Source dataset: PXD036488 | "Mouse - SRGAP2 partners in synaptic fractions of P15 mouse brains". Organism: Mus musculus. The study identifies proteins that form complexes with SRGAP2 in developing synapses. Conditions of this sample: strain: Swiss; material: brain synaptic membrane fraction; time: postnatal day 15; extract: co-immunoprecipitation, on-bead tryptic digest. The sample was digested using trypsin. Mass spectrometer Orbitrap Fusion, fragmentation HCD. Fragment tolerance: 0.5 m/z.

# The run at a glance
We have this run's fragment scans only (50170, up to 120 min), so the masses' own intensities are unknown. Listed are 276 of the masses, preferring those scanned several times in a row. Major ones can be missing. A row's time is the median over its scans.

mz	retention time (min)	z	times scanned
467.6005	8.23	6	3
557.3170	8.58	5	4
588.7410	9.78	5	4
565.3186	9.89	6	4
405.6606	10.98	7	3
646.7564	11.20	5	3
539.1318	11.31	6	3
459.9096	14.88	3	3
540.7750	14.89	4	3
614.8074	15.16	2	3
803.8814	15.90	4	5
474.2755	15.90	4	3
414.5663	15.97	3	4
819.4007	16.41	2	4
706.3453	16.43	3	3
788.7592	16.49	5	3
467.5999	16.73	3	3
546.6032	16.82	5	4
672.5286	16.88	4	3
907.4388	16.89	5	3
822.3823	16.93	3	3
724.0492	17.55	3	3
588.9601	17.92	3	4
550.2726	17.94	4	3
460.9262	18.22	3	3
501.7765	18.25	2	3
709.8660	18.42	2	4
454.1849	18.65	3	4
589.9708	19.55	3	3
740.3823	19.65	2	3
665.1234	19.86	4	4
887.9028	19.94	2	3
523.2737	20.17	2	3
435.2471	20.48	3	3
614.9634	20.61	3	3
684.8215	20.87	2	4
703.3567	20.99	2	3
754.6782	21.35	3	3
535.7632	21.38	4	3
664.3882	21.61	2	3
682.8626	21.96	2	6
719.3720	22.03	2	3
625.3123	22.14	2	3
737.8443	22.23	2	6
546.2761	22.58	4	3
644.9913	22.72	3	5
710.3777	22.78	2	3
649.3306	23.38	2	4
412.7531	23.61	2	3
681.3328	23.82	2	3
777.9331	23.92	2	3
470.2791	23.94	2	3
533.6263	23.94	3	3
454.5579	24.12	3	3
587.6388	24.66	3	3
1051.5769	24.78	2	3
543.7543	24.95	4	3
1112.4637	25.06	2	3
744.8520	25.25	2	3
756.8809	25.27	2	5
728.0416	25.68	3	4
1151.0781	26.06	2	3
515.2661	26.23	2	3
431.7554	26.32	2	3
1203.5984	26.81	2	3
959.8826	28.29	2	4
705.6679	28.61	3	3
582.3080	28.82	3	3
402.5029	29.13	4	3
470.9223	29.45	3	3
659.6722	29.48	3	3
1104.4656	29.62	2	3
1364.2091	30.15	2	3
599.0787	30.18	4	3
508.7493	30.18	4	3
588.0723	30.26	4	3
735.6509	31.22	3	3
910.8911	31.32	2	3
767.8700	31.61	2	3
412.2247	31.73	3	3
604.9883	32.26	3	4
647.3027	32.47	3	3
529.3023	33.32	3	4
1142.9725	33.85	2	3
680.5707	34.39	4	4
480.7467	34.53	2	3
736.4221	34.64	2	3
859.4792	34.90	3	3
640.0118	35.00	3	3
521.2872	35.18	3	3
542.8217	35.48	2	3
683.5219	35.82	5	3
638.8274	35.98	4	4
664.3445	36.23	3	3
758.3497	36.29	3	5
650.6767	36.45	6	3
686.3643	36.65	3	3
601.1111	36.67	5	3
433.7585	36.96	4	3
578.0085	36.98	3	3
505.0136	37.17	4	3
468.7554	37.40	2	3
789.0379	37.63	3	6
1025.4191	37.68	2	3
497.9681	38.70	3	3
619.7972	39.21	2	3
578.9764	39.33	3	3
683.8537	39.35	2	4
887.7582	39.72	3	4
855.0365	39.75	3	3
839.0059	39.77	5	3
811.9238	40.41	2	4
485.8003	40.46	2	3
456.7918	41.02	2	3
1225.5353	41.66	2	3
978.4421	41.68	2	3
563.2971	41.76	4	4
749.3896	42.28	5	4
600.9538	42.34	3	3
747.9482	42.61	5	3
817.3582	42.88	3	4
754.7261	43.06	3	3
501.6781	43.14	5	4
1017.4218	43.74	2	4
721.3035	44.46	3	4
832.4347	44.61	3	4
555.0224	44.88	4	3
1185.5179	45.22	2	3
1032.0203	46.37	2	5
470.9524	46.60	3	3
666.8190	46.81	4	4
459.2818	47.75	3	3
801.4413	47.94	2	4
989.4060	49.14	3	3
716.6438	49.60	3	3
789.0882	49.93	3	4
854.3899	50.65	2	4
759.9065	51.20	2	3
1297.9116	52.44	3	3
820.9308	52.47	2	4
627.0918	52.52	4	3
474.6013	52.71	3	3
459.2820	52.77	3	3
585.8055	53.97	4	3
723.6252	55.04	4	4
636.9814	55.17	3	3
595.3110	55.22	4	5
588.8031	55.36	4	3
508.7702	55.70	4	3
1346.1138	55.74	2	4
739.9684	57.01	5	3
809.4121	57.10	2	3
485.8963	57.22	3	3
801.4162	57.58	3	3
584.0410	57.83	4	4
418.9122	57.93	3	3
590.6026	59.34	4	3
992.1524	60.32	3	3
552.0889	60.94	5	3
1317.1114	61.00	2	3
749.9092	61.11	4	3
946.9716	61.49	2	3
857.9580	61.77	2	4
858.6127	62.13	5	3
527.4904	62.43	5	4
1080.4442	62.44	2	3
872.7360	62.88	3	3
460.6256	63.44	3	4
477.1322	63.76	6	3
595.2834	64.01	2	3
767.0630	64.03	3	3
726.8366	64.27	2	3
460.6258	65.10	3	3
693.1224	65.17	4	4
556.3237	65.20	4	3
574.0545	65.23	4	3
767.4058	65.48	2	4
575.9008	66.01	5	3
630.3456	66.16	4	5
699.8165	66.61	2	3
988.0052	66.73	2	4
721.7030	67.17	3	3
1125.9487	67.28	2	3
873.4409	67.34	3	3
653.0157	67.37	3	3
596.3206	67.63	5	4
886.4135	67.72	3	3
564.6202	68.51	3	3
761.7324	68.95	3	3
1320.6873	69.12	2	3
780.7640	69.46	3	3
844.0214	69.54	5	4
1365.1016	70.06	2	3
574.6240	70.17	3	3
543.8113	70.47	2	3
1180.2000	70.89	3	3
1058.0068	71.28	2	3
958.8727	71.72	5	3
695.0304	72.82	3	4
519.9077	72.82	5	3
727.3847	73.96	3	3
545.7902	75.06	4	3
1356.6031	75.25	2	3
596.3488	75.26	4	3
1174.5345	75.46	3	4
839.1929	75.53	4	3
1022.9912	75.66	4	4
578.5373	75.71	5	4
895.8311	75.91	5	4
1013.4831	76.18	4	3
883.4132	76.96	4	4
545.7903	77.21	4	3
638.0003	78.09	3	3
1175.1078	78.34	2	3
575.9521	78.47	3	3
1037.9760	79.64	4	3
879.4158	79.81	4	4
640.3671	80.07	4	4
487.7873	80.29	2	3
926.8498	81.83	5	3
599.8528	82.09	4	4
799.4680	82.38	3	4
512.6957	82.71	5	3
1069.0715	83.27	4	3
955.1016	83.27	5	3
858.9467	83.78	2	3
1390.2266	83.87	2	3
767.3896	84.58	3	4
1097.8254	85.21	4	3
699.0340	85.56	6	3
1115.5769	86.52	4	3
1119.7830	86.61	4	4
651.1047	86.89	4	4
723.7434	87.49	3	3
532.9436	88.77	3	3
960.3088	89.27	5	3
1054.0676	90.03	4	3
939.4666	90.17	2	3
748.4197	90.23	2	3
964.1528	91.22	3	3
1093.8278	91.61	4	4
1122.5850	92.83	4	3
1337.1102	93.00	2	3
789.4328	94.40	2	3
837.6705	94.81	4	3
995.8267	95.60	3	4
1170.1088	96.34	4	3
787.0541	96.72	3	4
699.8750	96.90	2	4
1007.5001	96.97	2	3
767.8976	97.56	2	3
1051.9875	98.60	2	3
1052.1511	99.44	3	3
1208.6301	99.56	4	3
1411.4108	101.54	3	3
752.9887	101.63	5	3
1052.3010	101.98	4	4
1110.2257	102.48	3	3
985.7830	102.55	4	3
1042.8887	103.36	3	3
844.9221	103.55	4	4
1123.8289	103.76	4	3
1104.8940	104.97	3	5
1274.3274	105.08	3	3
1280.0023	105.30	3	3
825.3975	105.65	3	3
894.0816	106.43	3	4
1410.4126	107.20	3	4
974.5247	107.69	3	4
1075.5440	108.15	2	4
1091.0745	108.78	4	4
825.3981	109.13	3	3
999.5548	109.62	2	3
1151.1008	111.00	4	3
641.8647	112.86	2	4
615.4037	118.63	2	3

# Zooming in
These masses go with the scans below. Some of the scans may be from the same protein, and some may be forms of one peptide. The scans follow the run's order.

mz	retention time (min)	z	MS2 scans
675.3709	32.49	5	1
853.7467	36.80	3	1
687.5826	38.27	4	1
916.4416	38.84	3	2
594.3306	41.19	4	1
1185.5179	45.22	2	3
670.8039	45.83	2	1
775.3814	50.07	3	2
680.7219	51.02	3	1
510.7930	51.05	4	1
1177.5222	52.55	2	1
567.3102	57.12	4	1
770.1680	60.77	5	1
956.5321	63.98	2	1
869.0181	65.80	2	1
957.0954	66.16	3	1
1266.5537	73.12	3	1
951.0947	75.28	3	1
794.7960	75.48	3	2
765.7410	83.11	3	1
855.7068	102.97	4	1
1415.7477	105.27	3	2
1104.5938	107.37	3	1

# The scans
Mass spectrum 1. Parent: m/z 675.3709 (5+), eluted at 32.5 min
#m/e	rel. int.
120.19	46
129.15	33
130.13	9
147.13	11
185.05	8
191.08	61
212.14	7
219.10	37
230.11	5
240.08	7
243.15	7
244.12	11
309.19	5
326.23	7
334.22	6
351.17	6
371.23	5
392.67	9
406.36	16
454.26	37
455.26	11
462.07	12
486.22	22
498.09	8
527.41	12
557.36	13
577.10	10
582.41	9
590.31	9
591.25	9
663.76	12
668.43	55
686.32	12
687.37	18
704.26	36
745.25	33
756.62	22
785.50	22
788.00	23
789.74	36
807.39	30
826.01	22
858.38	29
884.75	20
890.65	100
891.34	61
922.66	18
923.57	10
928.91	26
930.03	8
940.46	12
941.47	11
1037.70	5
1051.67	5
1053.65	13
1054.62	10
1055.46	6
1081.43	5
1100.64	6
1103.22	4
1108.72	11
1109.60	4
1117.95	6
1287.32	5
Top candidate: FADQKNPPNQSSNERPPSLLVIETKKPPLK 99%
Protein: U2 snRNP-associated SURP motif-containing protein (U2surp, Q6NV83)
Interpreted peaks: 147.13 y1, 454.26 y4, 582.41 y5, 406.36 y7^2, 940.46 y8, 1053.65 y9, 527.41 y9^2, 577.10 y10^2, 745.25 y20^3, 788.00 y21^3, 826.01 y22^3, 858.38 y23^3, 890.65 y24^3, 928.91 y25^3, 219.10 b2, 334.22 b3, 462.07 b4, 590.31 b5, 704.26 b6, 129.15 y1-H2O, 243.15 y2-NH3, 686.32 b6-H2O, 191.08 a2, 687.37 b6-NH3 or y18^3, 922.66 y8-H2O or y25-H2O^3, 120.19 F immonium, 455.26 y4 13C

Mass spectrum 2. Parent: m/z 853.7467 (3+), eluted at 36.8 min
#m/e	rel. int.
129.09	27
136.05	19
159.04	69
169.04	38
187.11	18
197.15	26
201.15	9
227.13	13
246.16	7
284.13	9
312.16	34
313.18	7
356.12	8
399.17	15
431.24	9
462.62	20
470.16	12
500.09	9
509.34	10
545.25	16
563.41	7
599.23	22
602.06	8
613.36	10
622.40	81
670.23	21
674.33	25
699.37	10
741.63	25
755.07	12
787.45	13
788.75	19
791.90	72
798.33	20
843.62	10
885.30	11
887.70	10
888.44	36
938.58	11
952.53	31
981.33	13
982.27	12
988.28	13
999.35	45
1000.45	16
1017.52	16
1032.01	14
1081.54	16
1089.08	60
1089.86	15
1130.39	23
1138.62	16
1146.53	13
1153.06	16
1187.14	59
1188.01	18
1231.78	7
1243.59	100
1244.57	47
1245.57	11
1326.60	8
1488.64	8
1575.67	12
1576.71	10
Top candidate: SVPVDSAEAQSGGMPEETLENGKVK 99%
Protein: ATP-dependent RNA helicase DDX18 (Ddx18, Q8K363)
Interpreted peaks: 246.16 y2, 431.24 y4, 545.25 y5, 674.33 y6, 787.45 y7, 888.44 y8, 1017.52 y9, 509.34 y9^2, 1146.53 y10, 1243.59 y11, 622.40 y11^2, 1488.64 y14, 1575.67 y15, 788.75 y15^2, 887.70 y17^2, 952.53 y18^2, 988.28 y19^2, 1089.08 y21^2, 1138.62 y22^2, 1187.14 y23^2, 791.90 y23^3, 187.11 b2, 284.13 b3, 129.09 y1-H2O, 356.12 y3-H2O, 169.04 b2-H2O, 159.04 a2, 470.16 a5, 1244.57 y11 13C, 1576.71 y15 13C

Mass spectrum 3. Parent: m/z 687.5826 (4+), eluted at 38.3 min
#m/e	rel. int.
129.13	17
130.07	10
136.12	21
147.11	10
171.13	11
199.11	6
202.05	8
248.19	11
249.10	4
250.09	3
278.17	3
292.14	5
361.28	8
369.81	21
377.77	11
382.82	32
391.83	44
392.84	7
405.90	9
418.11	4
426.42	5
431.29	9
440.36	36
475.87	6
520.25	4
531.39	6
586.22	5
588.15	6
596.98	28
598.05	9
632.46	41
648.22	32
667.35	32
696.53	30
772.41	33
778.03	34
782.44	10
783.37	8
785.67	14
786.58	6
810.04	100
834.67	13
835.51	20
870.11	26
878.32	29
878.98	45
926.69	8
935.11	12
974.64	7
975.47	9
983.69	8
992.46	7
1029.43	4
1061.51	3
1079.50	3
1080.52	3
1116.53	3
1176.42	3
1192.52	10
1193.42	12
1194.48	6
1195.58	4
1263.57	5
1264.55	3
Top candidate: EGPHYTPPISNYQAPEGRYNDITK 99%
Protein: Large ribosomal subunit protein mL40 (Mrpl40, Q9Z2Q5)
Interpreted peaks: 147.11 y1, 248.19 y2, 361.28 y3, 1192.52 y10, 1263.57 y11, 632.46 y11^2, 696.53 y12^2, 778.03 y13^2, 834.67 y14^2, 878.32 y15^2, 935.11 y16^2, 983.69 y17^2, 782.44 b7, 391.83 b7^2, 440.36 b8^2, 992.46 b9, 1193.42 b11, 129.13 y1-H2O, 1061.51 b10-H2O, 1176.42 b11-NH3, 596.98 y10^2 or b11^2, 136.12 Y immonium, 1194.48 b11 13C, 1264.55 y11 13C

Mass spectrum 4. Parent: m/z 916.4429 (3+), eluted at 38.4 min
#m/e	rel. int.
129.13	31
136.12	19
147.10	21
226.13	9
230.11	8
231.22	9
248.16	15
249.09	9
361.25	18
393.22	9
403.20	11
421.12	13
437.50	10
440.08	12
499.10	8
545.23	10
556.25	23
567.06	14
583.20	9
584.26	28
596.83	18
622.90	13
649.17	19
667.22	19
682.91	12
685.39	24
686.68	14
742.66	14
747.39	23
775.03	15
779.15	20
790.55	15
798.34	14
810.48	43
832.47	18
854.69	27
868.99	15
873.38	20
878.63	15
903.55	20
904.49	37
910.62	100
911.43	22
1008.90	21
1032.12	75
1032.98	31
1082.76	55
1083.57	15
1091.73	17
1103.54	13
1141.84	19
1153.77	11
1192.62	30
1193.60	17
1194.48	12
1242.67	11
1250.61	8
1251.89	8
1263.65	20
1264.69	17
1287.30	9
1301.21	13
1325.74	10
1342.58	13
Same neutral mass as scan 3, at another charge and at about the same time. The peaks in common include that scan's y1, y2, y3, y10, y11 and y15^2.
Top candidate: EGPHYTPPISNYQAPEGRYNDITK 90%
Protein: Large ribosomal subunit protein mL40 (Mrpl40, Q9Z2Q5)
Interpreted peaks: 147.10 y1, 248.16 y2, 361.25 y3, 1192.62 y10, 596.83 y10^2, 1263.65 y11, 878.63 y15^2, 1032.12 y18^2, 1082.76 y19^2, 854.69 y22^3, 421.12 b4, 584.26 b5, 685.39 b6, 1250.61 b22^2, 129.13 y1-H2O, 403.20 b4-H2O, 667.22 b6-H2O, 393.22 a4, 556.25 a5, 910.62 p-H2O^3, 136.12 Y immonium, 1264.69 y11 13C

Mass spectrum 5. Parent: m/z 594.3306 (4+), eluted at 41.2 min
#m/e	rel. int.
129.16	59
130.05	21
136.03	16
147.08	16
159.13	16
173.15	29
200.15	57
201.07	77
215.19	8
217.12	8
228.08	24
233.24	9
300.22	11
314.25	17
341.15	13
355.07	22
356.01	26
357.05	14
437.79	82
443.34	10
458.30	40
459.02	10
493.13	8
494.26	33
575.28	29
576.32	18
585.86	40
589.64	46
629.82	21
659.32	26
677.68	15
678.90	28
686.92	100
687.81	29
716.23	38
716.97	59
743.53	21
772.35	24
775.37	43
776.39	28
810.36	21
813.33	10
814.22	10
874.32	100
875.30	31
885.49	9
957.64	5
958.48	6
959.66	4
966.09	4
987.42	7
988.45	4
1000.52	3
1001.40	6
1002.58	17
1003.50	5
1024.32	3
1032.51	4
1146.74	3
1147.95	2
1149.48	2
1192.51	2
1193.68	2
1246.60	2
Top candidate: NLIYRDVKPENFLIGRQGNK 99%
Protein: Casein kinase I isoform gamma-1 (Csnk1g1, Q8BTH8)
Interpreted peaks: 147.08 y1, 659.32 y6, 772.35 y7, 885.49 y8, 443.34 y8^2, 1032.51 y9, 1146.74 y10, 686.92 y12^2, 458.30 y12^3, 228.08 b2, 341.15 b3, 775.37 b6, 874.32 b7, 437.79 b7^2, 1002.58 b8, 743.53 b19^3, 129.16 y1-H2O, 300.22 y3-H2O, 200.15 a2, 629.82 y11-NH3^2 or y11-H2O^2, 136.03 Y immonium, 776.39 b6 13C, 875.30 b7 13C, 1003.50 b8 13C

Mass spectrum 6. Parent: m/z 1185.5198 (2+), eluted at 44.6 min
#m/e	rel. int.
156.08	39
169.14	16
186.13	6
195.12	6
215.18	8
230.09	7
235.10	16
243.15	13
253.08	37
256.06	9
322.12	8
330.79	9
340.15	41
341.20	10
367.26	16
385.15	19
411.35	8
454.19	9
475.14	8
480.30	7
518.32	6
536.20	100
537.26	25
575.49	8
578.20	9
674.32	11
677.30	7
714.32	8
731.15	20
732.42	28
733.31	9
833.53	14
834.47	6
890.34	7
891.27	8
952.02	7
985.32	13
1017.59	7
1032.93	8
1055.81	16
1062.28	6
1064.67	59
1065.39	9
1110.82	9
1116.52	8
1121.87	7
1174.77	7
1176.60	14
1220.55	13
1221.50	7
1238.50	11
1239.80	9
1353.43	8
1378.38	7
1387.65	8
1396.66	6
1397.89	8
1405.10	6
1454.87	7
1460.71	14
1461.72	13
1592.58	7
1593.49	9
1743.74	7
Top candidate: LEPASESSDTDEEM(+15.99)TPVPVSPH 99%
Protein: Translation machinery-associated protein 16 (Tma16, Q9CR02)
Interpreted peaks: 156.08 y1, 253.08 y2, 536.20 y5, 732.42 y7, 833.53 y8, 1238.50 y11, 677.30 y12^2, 1743.74 y16, 1064.67 y20^2, 243.15 b2, 411.35 b4, 714.32 b7, 1017.59 b10, 235.10 y2-H2O, 518.32 y5-H2O, 1220.55 y11-H2O, 480.30 b5-H2O, 215.18 a2, 322.12 b3-H2O or y3-H2O, 340.15 y3 or b3, 1176.60 p-H2O^2, 537.26 y5 13C, 733.31 y7 13C, 834.47 y8 13C, 1221.50 y11-H2O 13C

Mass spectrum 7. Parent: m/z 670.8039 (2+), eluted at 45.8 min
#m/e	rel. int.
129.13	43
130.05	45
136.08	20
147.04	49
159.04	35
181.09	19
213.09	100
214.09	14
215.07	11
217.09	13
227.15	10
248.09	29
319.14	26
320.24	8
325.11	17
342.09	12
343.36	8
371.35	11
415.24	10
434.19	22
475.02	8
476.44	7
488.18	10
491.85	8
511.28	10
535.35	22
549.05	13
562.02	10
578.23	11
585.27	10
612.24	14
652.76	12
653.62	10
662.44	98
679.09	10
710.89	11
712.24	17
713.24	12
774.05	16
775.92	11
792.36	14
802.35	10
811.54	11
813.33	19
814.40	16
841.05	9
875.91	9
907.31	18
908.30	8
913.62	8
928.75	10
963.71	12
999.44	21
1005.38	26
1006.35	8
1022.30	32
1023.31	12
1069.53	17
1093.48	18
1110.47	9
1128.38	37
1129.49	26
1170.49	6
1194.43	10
Top candidate: QCSDSSATEALTK 90%
Protein: Stalled ribosome sensor GCN1 (Gcn1, E9PVA8)
Interpreted peaks: 147.04 y1, 248.09 y2, 662.44 y6, 907.31 y9, 1022.30 y10, 319.14 b3, 434.19 b4, 679.09 b7, 1093.48 b11, 1194.43 b12, 129.13 y1-H2O, 130.05 y1-NH3, 343.36 y3-H2O, 415.24 y4-NH3, 802.35 y8-H2O, 1005.38 y10-NH3, 908.30 y9 13C, 1006.35 y10-NH3 13C, 1023.31 y10 13C

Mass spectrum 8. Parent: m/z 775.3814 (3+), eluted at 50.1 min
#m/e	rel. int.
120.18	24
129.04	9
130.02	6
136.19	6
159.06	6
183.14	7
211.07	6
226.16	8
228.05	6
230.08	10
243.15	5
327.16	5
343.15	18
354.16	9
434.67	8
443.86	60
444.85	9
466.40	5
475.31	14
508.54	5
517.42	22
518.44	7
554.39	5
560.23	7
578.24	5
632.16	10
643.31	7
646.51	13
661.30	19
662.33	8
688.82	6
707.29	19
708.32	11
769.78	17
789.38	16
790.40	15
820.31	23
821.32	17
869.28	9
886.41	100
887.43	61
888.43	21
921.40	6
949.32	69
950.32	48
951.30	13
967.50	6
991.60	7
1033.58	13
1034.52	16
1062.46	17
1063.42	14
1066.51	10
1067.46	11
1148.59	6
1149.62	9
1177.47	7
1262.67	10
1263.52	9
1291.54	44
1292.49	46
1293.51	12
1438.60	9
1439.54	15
Top candidate: RYEEELEINDFPQTARWK 99%
Protein: Probable ATP-dependent RNA helicase DDX46 (Ddx46, Q569Z5)
Interpreted peaks: 661.30 y5, 789.38 y6, 886.41 y7, 443.86 y7^2, 1033.58 y8, 517.42 y8^2, 1148.59 y9, 1262.67 y10, 632.16 y10^2, 688.82 y11^2, 578.24 b4, 707.29 b5, 354.16 b5^2, 820.31 b6, 949.32 b7, 475.31 b7^2, 1062.46 b8, 1291.54 b10, 646.51 b10^2, 1438.60 b11, 643.31 y5-H2O, 921.40 a7, 1034.52 a8, 129.04 a1 or y1-H2O, 120.18 F immonium, 136.19 Y immonium, 159.06 W immonium, 662.33 y5 13C, 708.32 b5 13C, 887.43 y7 13C, 950.32 b7 13C, 1063.42 b8 13C, 1263.52 y10 13C

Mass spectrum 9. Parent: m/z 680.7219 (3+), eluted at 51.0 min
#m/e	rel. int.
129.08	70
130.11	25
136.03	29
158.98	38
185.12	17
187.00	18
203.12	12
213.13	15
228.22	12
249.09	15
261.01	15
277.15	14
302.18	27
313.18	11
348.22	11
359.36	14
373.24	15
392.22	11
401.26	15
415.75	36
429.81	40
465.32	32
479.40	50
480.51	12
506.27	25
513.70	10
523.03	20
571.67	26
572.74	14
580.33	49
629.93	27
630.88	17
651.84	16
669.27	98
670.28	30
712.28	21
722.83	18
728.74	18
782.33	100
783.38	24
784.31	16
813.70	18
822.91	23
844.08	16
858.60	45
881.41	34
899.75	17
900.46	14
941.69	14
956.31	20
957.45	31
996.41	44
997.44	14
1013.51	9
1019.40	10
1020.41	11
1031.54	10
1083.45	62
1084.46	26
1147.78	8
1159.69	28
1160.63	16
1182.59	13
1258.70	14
Top candidate: KIARLYLVSDVLYNSSAK 99%
Protein: U2 snRNP-associated SURP motif-containing protein (U2surp, Q6NV83)
Interpreted peaks: 392.22 y4, 506.27 y5, 669.27 y6, 782.33 y7, 881.41 y8, 996.41 y9, 1083.45 y10, 1182.59 y11, 900.46 y16^2, 313.18 b3, 373.24 b6^2, 858.60 b7, 429.81 b7^2, 957.45 b8, 479.40 b8^2, 523.03 b9^2, 1159.69 b10, 580.33 b10^2, 1258.70 b11, 629.93 b11^2, 129.08 y1-H2O, 136.03 Y immonium, 670.28 y6 13C, 783.38 y7 13C, 997.44 y9 13C, 1084.46 y10 13C, 1160.63 b10 13C

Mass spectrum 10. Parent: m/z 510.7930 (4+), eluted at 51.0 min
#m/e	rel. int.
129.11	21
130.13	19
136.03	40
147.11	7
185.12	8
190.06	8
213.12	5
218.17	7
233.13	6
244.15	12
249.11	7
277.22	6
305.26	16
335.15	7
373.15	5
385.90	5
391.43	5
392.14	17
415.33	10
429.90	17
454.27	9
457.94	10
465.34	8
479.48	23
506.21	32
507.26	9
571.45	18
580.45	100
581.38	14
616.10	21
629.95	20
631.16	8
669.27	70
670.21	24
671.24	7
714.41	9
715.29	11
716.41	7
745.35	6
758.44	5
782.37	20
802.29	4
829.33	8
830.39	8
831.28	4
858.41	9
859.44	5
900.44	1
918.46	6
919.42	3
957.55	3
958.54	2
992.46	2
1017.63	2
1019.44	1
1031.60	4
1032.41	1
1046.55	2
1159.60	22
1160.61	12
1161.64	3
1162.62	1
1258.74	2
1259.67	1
The same neutral mass as scan 9, in a different charge state and at about the same time. Recurring here: scan 9's b10, b10^2, b11, b11^2, y4, y5, y6 and y7.
Top candidate: KIARLYLVSDVLYNSSAK 99%
Protein: U2 snRNP-associated SURP motif-containing protein (U2surp, Q6NV83)
Interpreted peaks: 147.11 y1, 218.17 y2, 305.26 y3, 392.14 y4, 506.21 y5, 669.27 y6, 335.15 y6^2, 782.37 y7, 745.35 b6, 373.15 b6^2, 858.41 b7, 429.90 b7^2, 957.55 b8, 479.48 b8^2, 1159.60 b10, 580.45 b10^2, 1258.74 b11, 629.95 b11^2, 457.94 b12^3, 129.11 y1-H2O, 571.45 b10-H2O^2, 136.03 Y immonium, 507.26 y5 13C, 670.21 y6 13C, 958.54 b8 13C, 1160.61 b10 13C, 1259.67 b11 13C

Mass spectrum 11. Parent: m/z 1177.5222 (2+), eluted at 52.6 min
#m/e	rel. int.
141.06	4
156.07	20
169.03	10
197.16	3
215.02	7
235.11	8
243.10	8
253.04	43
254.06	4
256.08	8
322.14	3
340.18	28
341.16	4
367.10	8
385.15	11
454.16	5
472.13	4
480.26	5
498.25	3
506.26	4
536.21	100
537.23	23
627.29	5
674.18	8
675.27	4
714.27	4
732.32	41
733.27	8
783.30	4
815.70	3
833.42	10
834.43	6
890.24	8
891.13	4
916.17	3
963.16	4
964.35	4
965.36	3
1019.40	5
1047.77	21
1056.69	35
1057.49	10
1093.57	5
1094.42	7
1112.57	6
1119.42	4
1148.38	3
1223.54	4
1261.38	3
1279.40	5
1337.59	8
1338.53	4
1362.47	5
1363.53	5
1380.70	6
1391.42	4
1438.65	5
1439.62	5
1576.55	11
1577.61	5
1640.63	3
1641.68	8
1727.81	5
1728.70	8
Relative to scan 6, the neutral mass is about 16.00 Da lighter. Recurring here: that scan's b2, b7, y1, y2, y5, y7 and y8. Shifted by that mass, divided by the ion's charge: that scan's y16 to 1727.81, y20^2 to 1056.69.
Top candidate: LEPASESSDTDEEMTPVPVSPH 99%
Protein: Translation machinery-associated protein 16 (Tma16, Q9CR02)
Interpreted peaks: 156.07 y1, 253.04 y2, 536.21 y5, 732.32 y7, 833.42 y8, 1093.57 y10, 1337.59 y12, 1438.65 y13, 1640.63 y15, 1727.81 y16, 1056.69 y20^2, 243.10 b2, 498.25 b5, 627.29 b6, 714.27 b7, 1261.38 b12, 235.11 y2-H2O, 1047.77 y20-H2O^2, 480.26 b5-H2O, 783.30 b8-H2O, 215.02 a2, 1362.47 a13, 340.18 y3 or b3, 537.23 y5 13C, 733.27 y7 13C, 834.43 y8 13C, 1338.53 y12 13C, 1439.62 y13 13C

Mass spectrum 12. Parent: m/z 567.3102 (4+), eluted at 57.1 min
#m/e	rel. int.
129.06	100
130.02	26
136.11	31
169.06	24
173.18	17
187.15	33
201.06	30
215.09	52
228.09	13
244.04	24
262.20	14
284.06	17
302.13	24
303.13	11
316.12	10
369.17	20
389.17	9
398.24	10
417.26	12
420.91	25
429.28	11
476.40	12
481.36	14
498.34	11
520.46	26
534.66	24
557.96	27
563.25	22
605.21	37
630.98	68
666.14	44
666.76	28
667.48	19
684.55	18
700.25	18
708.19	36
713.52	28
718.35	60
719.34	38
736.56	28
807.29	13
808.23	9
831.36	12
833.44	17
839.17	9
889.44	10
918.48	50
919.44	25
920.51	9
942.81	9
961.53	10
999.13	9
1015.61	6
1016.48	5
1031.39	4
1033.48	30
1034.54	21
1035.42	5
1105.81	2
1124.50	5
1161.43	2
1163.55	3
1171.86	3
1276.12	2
Top candidate: LTTLANGEAAPTPPPDSEVKKK as its M+2 isotope 85%
Protein: ATP-dependent RNA helicase DDX18 (Ddx18, Q8K363)
Interpreted peaks: 718.35 y6, 833.44 y7, 417.26 y7^2, 1124.50 y10, 918.48 y18^2, 215.09 b2, 316.12 b3, 429.28 b4, 520.46 b11^2, 129.06 y1-H2O, 187.15 a2

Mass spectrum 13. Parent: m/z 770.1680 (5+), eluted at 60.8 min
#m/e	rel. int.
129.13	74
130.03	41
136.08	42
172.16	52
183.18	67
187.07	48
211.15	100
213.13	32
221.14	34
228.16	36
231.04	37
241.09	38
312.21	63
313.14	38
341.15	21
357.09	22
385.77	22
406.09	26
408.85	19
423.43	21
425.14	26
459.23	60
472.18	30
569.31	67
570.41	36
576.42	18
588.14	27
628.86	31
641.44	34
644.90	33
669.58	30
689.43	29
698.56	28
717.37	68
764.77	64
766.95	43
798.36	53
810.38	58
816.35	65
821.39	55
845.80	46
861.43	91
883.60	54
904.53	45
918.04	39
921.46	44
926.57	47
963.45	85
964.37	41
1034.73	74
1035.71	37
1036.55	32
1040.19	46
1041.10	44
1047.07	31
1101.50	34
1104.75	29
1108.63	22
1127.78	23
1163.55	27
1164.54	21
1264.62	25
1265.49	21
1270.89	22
Top candidate: NGSFWRPPPLNPYLHGM(+15.99)SEEQETEAFVEEPSKK 90%
Protein: U2 snRNP-associated SURP motif-containing protein (U2surp, Q6NV83)
Interpreted peaks: 459.23 y4, 588.14 y5, 717.37 y6, 816.35 y7, 408.85 y7^2, 963.45 y8, 1264.62 y11, 1104.75 y19^2, 172.16 b2, 406.09 b4, 423.43 b7^2, 129.13 y1-H2O, 231.04 a3, 1034.73 b18^2 or y9, 1163.55 y10 or b20^2, 766.95 p-H2O^5, 136.08 Y immonium, 964.37 y8 13C, 1265.49 y11 13C

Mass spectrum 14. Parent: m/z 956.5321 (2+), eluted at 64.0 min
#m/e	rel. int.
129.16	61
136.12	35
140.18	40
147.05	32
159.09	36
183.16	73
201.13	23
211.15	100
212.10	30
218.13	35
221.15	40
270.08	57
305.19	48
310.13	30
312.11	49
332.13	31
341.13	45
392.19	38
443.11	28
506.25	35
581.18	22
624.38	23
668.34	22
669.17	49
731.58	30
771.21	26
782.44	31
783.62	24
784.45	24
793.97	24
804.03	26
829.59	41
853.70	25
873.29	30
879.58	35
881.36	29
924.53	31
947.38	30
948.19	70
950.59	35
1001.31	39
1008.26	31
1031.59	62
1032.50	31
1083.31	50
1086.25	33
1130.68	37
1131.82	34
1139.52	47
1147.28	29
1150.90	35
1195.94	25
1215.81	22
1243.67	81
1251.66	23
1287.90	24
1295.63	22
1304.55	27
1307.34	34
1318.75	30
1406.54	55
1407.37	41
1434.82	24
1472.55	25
Compared with scan 10, this peptide measures about 128.09 Da lighter. Shared peaks include scan 10's y1, y2, y3, y4, y5, y6 and y7. Shifted by that mass: scan 10's b8 to 829.59 (b7 here), b10 to 1031.59 (b9 here), b11 to 1130.68 (b10 here).
Top candidate: IARLYLVSDVLYNSSAK 99%
Protein: U2 snRNP-associated SURP motif-containing protein (U2surp, Q6NV83)
Interpreted peaks: 147.05 y1, 218.13 y2, 305.19 y3, 392.19 y4, 506.25 y5, 669.17 y6, 782.44 y7, 881.36 y8, 1295.63 y12, 341.13 b3, 829.59 b7, 1031.59 b9, 1130.68 b10, 1243.67 b11, 129.16 y1-H2O, 201.13 y2-NH3, 1215.81 a11, 947.38 p-H2O^2, 136.12 Y immonium, 1032.50 b9 13C

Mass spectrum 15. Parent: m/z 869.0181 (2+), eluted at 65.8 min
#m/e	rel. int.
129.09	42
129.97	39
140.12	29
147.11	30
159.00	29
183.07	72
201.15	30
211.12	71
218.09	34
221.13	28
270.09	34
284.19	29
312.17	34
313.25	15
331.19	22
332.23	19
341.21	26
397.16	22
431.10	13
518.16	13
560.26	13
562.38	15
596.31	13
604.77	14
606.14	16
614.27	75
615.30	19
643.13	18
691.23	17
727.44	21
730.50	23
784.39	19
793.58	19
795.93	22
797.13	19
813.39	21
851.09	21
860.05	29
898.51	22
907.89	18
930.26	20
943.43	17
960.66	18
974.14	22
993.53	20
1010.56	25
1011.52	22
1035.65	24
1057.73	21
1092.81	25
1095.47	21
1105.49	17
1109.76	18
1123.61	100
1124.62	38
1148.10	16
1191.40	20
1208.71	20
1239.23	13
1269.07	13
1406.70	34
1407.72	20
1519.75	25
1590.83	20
Top candidate: EVQTAVRLLLPGELAK 99%
Protein: H2B.U histone 2 (H2bu2, Q9D2U9) (or a close relative)
Interpreted peaks: 147.11 y1, 218.09 y2, 331.19 y3, 614.27 y6, 727.44 y7, 1109.76 y10, 1208.71 y11, 604.77 y11^2, 784.39 b7, 1010.56 b9, 1123.61 b10, 562.38 b10^2, 1406.70 b13, 1519.75 b14, 1590.83 b15, 129.09 y1-H2O, 596.31 y6-H2O, 211.12 b2-H2O, 993.53 b9-NH3, 201.15 a2 or y2-NH3, 860.05 p-H2O^2, 615.30 y6 13C, 1124.62 b10 13C, 1407.72 b13 13C

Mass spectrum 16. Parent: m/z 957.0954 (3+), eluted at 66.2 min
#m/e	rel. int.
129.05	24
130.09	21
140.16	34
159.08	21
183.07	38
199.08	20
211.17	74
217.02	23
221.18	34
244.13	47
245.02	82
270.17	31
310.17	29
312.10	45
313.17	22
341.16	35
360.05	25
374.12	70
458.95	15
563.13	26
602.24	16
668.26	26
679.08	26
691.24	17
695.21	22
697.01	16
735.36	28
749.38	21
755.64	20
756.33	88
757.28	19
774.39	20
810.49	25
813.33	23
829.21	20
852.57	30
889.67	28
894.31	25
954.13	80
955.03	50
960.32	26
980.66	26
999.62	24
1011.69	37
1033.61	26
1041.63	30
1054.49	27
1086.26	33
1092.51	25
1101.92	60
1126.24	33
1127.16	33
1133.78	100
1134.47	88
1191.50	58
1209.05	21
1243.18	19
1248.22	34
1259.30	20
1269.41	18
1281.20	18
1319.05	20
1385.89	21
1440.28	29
Top candidate: DEELDPM(+15.99)DPSSYSDAPRGTWSTGLPK as its M+2 isotope 90%
Protein: Polyglutamine-binding protein 1 (Pqbp1, Q91VJ5)
Interpreted peaks: 244.13 y2, 889.67 y8, 1385.89 y13, 954.13 y18^2, 1011.69 y19^2, 756.33 y21^3, 1191.50 y22^2, 245.02 b2, 374.12 b3, 129.05 y1-H2O, 217.02 a2, 602.24 y6 or b5, 1133.78 y21^2 or b20^2, 159.08 W immonium

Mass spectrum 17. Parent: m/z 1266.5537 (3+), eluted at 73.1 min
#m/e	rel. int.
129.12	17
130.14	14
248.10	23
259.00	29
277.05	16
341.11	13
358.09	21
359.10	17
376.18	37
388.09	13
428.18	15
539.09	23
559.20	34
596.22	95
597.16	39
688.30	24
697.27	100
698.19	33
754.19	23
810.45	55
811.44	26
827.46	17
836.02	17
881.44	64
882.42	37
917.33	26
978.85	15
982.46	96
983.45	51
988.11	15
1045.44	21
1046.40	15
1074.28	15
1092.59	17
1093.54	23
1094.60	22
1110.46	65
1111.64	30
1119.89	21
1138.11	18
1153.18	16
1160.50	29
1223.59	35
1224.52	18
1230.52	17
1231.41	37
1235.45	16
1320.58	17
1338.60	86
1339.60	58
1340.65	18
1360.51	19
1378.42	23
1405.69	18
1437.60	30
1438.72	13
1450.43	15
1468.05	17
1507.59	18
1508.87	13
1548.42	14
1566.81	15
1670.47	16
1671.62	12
Top candidate: KGELMENDQDAM(+15.99)EYSSEEEEVDLQTALTGYQTK 99%
Protein: Probable ATP-dependent RNA helicase DDX46 (Ddx46, Q569Z5)
Interpreted peaks: 248.10 y2, 376.18 y3, 539.09 y4, 596.22 y5, 697.27 y6, 810.45 y7, 881.44 y8, 982.46 y9, 1110.46 y10, 1223.59 y11, 1338.60 y12, 1437.60 y13, 1566.81 y14, 428.18 b4, 559.20 b5, 688.30 b6, 917.33 b8, 1045.44 b9, 1160.50 b10, 1231.41 b11, 1378.42 b12, 1507.59 b13, 754.19 b13^2, 1670.47 b14, 836.02 b14^2, 1230.52 b21^2, 129.12 y1-H2O, 358.09 y3-H2O, 1093.54 y10-NH3, 1320.58 y12-H2O, 1360.51 b12-H2O, 978.85 b17-NH3^2 or b17-H2O^2, 597.16 y5 13C, 698.19 y6 13C, 811.44 y7 13C, 882.42 y8 13C, 983.45 y9 13C, 1046.40 b9 13C, 1111.64 y10 13C, 1224.52 y11 13C, 1339.60 y12 13C, 1438.72 y13 13C, 1671.62 b14 13C

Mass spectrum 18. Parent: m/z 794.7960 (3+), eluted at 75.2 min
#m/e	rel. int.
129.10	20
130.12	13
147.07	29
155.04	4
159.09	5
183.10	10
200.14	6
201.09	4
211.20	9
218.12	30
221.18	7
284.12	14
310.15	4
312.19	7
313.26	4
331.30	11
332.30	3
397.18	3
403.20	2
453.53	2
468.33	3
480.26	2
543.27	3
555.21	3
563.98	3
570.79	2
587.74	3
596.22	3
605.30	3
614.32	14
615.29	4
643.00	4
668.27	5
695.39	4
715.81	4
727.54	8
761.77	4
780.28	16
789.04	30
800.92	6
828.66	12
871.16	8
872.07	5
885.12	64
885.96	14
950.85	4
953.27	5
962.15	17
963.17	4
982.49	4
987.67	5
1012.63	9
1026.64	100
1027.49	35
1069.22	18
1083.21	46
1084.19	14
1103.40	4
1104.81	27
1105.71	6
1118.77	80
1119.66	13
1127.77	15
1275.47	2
Relative to scan 15, this peptide measures about 645.34 Da heavier. Shared peaks include that scan's y1, y2, y3, y6 and y7. Moved by the same mass, divided by the ion's charge: scan 15's b10^2 to 885.12 (b16^2 here).
Top candidate: STITSREVQTAVRLLLPGELAK 98%
Protein: H2B.U histone 2 (H2bu2, Q9D2U9) (or a close relative)
Interpreted peaks: 147.07 y1, 218.12 y2, 331.30 y3, 614.32 y6, 727.54 y7, 403.20 b4, 1103.40 b10, 587.74 b11^2, 828.66 b15^2, 885.12 b16^2, 962.15 b18^2, 1026.64 b19^2, 1083.21 b20^2, 1118.77 b21^2, 129.10 y1-H2O, 200.14 y2-H2O, 284.12 b3-H2O, 789.04 p-H2O^3, 615.29 y6 13C

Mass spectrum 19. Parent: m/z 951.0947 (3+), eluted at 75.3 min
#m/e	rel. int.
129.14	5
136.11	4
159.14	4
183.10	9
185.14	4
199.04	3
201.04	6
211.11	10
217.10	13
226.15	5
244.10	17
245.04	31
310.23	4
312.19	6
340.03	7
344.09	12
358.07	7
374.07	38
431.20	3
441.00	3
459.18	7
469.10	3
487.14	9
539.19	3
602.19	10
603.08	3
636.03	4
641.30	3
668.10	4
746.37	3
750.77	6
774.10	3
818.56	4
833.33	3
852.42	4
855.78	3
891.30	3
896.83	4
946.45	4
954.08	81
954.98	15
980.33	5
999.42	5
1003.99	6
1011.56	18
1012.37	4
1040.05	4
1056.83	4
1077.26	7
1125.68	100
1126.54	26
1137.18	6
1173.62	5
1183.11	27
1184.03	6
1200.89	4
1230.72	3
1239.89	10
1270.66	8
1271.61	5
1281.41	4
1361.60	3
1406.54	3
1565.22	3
Top candidate: DEELDPMDPSSYSDAPRGTWSTGLPK 90%
Protein: Polyglutamine-binding protein 1 (Pqbp1, Q91VJ5)
Interpreted peaks: 244.10 y2, 946.45 y9, 1270.66 y12, 818.56 y15^2, 954.08 y18^2, 1011.56 y19^2, 1183.11 y22^2, 1239.89 y23^2, 245.04 b2, 374.07 b3, 487.14 b4, 602.19 b5, 129.14 y1-H2O, 226.15 y2-H2O, 469.10 b4-H2O, 217.10 a2, 459.18 a4, 1125.68 y21^2 or b20^2, 136.11 Y immonium, 159.14 W immonium, 603.08 b5 13C, 1271.61 y12 13C

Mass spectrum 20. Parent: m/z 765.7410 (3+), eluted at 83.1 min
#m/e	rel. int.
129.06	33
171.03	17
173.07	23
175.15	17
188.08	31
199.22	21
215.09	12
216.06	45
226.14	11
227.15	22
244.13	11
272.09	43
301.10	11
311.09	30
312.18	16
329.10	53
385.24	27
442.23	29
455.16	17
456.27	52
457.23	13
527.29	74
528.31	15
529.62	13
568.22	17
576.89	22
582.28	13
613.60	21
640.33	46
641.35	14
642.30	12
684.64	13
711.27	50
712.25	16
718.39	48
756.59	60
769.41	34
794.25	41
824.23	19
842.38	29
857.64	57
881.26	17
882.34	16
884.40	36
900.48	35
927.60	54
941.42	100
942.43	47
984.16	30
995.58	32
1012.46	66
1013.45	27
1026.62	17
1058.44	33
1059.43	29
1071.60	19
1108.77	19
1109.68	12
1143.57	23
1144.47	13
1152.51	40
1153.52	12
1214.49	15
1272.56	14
Top candidate: NTILPKDLQEMAGDEIAALPR 99%
Protein: Small ribosomal subunit protein uS14m (Mrps14, Q9CR88)
Interpreted peaks: 175.15 y1, 272.09 y2, 385.24 y3, 456.27 y4, 527.29 y5, 640.33 y6, 769.41 y7, 884.40 y8, 941.42 y9, 1143.57 y11, 1272.56 y12, 927.60 y17^2, 984.16 y18^2, 216.06 b2, 329.10 b3, 442.23 b4, 1152.51 b10, 576.89 b10^2, 311.09 b3-H2O, 188.08 a2, 301.10 a3, 568.22 b10-NH3^2 or b10-H2O^2, 1012.46 y10 or b19^2, 457.23 y4 13C, 528.31 y5 13C, 641.35 y6 13C, 942.43 y9 13C, 1144.47 y11 13C, 1153.52 b10 13C

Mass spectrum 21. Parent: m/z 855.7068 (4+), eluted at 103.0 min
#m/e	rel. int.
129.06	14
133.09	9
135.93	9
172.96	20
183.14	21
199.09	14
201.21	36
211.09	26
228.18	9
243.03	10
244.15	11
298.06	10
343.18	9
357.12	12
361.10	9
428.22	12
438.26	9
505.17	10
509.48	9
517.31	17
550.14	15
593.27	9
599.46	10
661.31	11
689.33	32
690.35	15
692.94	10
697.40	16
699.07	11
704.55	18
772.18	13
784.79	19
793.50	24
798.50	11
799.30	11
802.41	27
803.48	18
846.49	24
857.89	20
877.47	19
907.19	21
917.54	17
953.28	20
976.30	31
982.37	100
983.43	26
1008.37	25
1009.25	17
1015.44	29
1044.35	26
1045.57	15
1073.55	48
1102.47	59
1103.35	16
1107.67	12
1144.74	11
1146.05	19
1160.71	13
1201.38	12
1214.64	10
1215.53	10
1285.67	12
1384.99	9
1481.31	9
Top candidate: LSSSVSAMRVLNTGSDVEEAVADALLLGDIRTK as its M+2 isotope 95%
Protein: CLIP-associating protein 2 (Clasp2, Q8BRT1)
Interpreted peaks: 517.31 y4, 689.33 y6, 802.41 y7, 1214.64 y11, 1285.67 y12, 692.94 y13^2, 857.89 y16^2, 907.19 y17^2, 953.28 y27^3, 1015.44 y29^3, 1044.35 y30^3, 1073.55 y31^3, 201.21 b2, 917.54 b18^2, 129.06 y1-H2O, 976.30 y28-H2O^3, 183.14 b2-H2O, 357.12 b4-H2O, 172.96 a2, 982.37 y28^3 or b19^2, 1008.37 y19^2 or b20-H2O^2, 1102.47 b22^2 or y32^3, 690.35 y6 13C

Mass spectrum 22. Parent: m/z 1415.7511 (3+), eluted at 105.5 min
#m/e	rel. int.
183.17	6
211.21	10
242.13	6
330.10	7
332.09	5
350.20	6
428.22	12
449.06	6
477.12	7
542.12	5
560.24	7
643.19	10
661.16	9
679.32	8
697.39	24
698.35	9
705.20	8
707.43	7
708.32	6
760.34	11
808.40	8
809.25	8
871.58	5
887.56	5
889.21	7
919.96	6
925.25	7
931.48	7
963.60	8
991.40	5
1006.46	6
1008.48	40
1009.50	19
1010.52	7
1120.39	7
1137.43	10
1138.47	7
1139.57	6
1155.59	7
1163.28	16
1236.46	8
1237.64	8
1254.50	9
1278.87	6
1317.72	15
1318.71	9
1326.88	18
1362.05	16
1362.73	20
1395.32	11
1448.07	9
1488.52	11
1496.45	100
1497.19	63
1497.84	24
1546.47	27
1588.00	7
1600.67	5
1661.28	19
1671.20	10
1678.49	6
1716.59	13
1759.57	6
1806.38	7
Top candidate: no peptide assigned

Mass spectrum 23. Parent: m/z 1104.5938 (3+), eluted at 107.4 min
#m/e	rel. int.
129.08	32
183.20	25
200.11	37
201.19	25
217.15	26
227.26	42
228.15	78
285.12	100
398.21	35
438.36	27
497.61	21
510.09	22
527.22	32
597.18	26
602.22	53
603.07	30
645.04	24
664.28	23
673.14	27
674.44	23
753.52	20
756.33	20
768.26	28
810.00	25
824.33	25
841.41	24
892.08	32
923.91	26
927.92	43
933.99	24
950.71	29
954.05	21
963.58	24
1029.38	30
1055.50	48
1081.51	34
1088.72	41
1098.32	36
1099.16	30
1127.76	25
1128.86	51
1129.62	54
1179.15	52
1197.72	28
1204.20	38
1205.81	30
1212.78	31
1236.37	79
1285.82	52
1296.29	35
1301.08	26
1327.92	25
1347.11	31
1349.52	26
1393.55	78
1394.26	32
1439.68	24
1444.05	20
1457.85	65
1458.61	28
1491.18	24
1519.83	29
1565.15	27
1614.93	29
Top candidate: NLGIESQVDVM(+15.99)QQATNAILRGGTILAPTVSAK 90%
Protein: Probable ATP-dependent RNA helicase DDX46 (Ddx46, Q569Z5)
Interpreted peaks: 602.22 y6, 892.08 y18^2, 927.92 y19^2, 1128.86 y22^2, 1179.15 y23^2, 1236.37 y24^2, 1285.82 y25^2, 1349.52 y26^2, 1393.55 y27^2, 1457.85 y28^2, 228.15 b2, 285.12 b3, 398.21 b4, 527.22 b5, 841.41 b8, 1055.50 b10, 129.08 y1-H2O, 597.18 b6-NH3, 200.11 a2 or y2-H2O, 824.33 b8-NH3 or y24^3

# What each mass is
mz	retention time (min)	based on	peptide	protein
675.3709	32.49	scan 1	FADQKNPPNQSSNERPPSLLVIETKKPPLK	U2surp
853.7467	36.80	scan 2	SVPVDSAEAQSGGMPEETLENGKVK	Ddx18
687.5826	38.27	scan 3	EGPHYTPPISNYQAPEGRYNDITK	Mrpl40
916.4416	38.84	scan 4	EGPHYTPPISNYQAPEGRYNDITK	Mrpl40
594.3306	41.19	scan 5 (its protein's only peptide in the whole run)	NLIYRDVKPENFLIGRQGNK	Csnk1g1 (rests on one peptide)
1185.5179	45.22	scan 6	LEPASESSDTDEEM(+15.99)TPVPVSPH	Tma16
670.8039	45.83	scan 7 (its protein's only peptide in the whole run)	QCSDSSATEALTK	Gcn1 (rests on one peptide)
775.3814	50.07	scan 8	RYEEELEINDFPQTARWK	Ddx46
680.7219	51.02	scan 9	KIARLYLVSDVLYNSSAK	U2surp
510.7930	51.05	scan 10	KIARLYLVSDVLYNSSAK	U2surp
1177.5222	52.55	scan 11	LEPASESSDTDEEMTPVPVSPH	Tma16
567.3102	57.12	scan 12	LTTLANGEAAPTPPPDSEVKKK as its M+2 isotope	Ddx18
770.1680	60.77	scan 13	NGSFWRPPPLNPYLHGM(+15.99)SEEQETEAFVEEPSKK	U2surp
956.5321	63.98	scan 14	IARLYLVSDVLYNSSAK	U2surp
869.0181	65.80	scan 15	EVQTAVRLLLPGELAK	H2bu2 (or a close relative)
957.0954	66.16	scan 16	DEELDPM(+15.99)DPSSYSDAPRGTWSTGLPK as its M+2 isotope	Pqbp1
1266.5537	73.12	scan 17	KGELMENDQDAM(+15.99)EYSSEEEEVDLQTALTGYQTK	Ddx46
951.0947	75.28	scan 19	DEELDPMDPSSYSDAPRGTWSTGLPK	Pqbp1
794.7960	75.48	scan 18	STITSREVQTAVRLLLPGELAK	H2bu2 (or a close relative)
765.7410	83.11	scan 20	NTILPKDLQEMAGDEIAALPR	Mrps14
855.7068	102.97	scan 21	LSSSVSAMRVLNTGSDVEEAVADALLLGDIRTK as its M+2 isotope	Clasp2
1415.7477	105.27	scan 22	no label	-
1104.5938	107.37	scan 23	NLGIESQVDVM(+15.99)QQATNAILRGGTILAPTVSAK	Ddx46

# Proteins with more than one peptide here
- Scans 1, 9, 10, 13 and 14: 4 peptides of U2 snRNP-associated SURP motif-containing protein (U2surp, Q6NV83). These scans cover residues 164-193, 499-531 and 591-608 of its 1029 residues.
- Scans 2 and 12: 2 peptides of ATP-dependent RNA helicase DDX18 (Ddx18, Q8K363). These scans cover residues 60-84 and 90-111 of its 660 residues.
- Scans 8, 17 and 23: 3 peptides of Probable ATP-dependent RNA helicase DDX46 (Ddx46, Q569Z5). These scans cover residues 281-313, 864-895 and 932-949 of its 1032 residues.
- Scans 15 and 18: 2 peptides of H2B.U histone 2 (H2bu2, Q9D2U9). These scans cover residues 88-109 of its 126 residues. Each could also come from a close relative.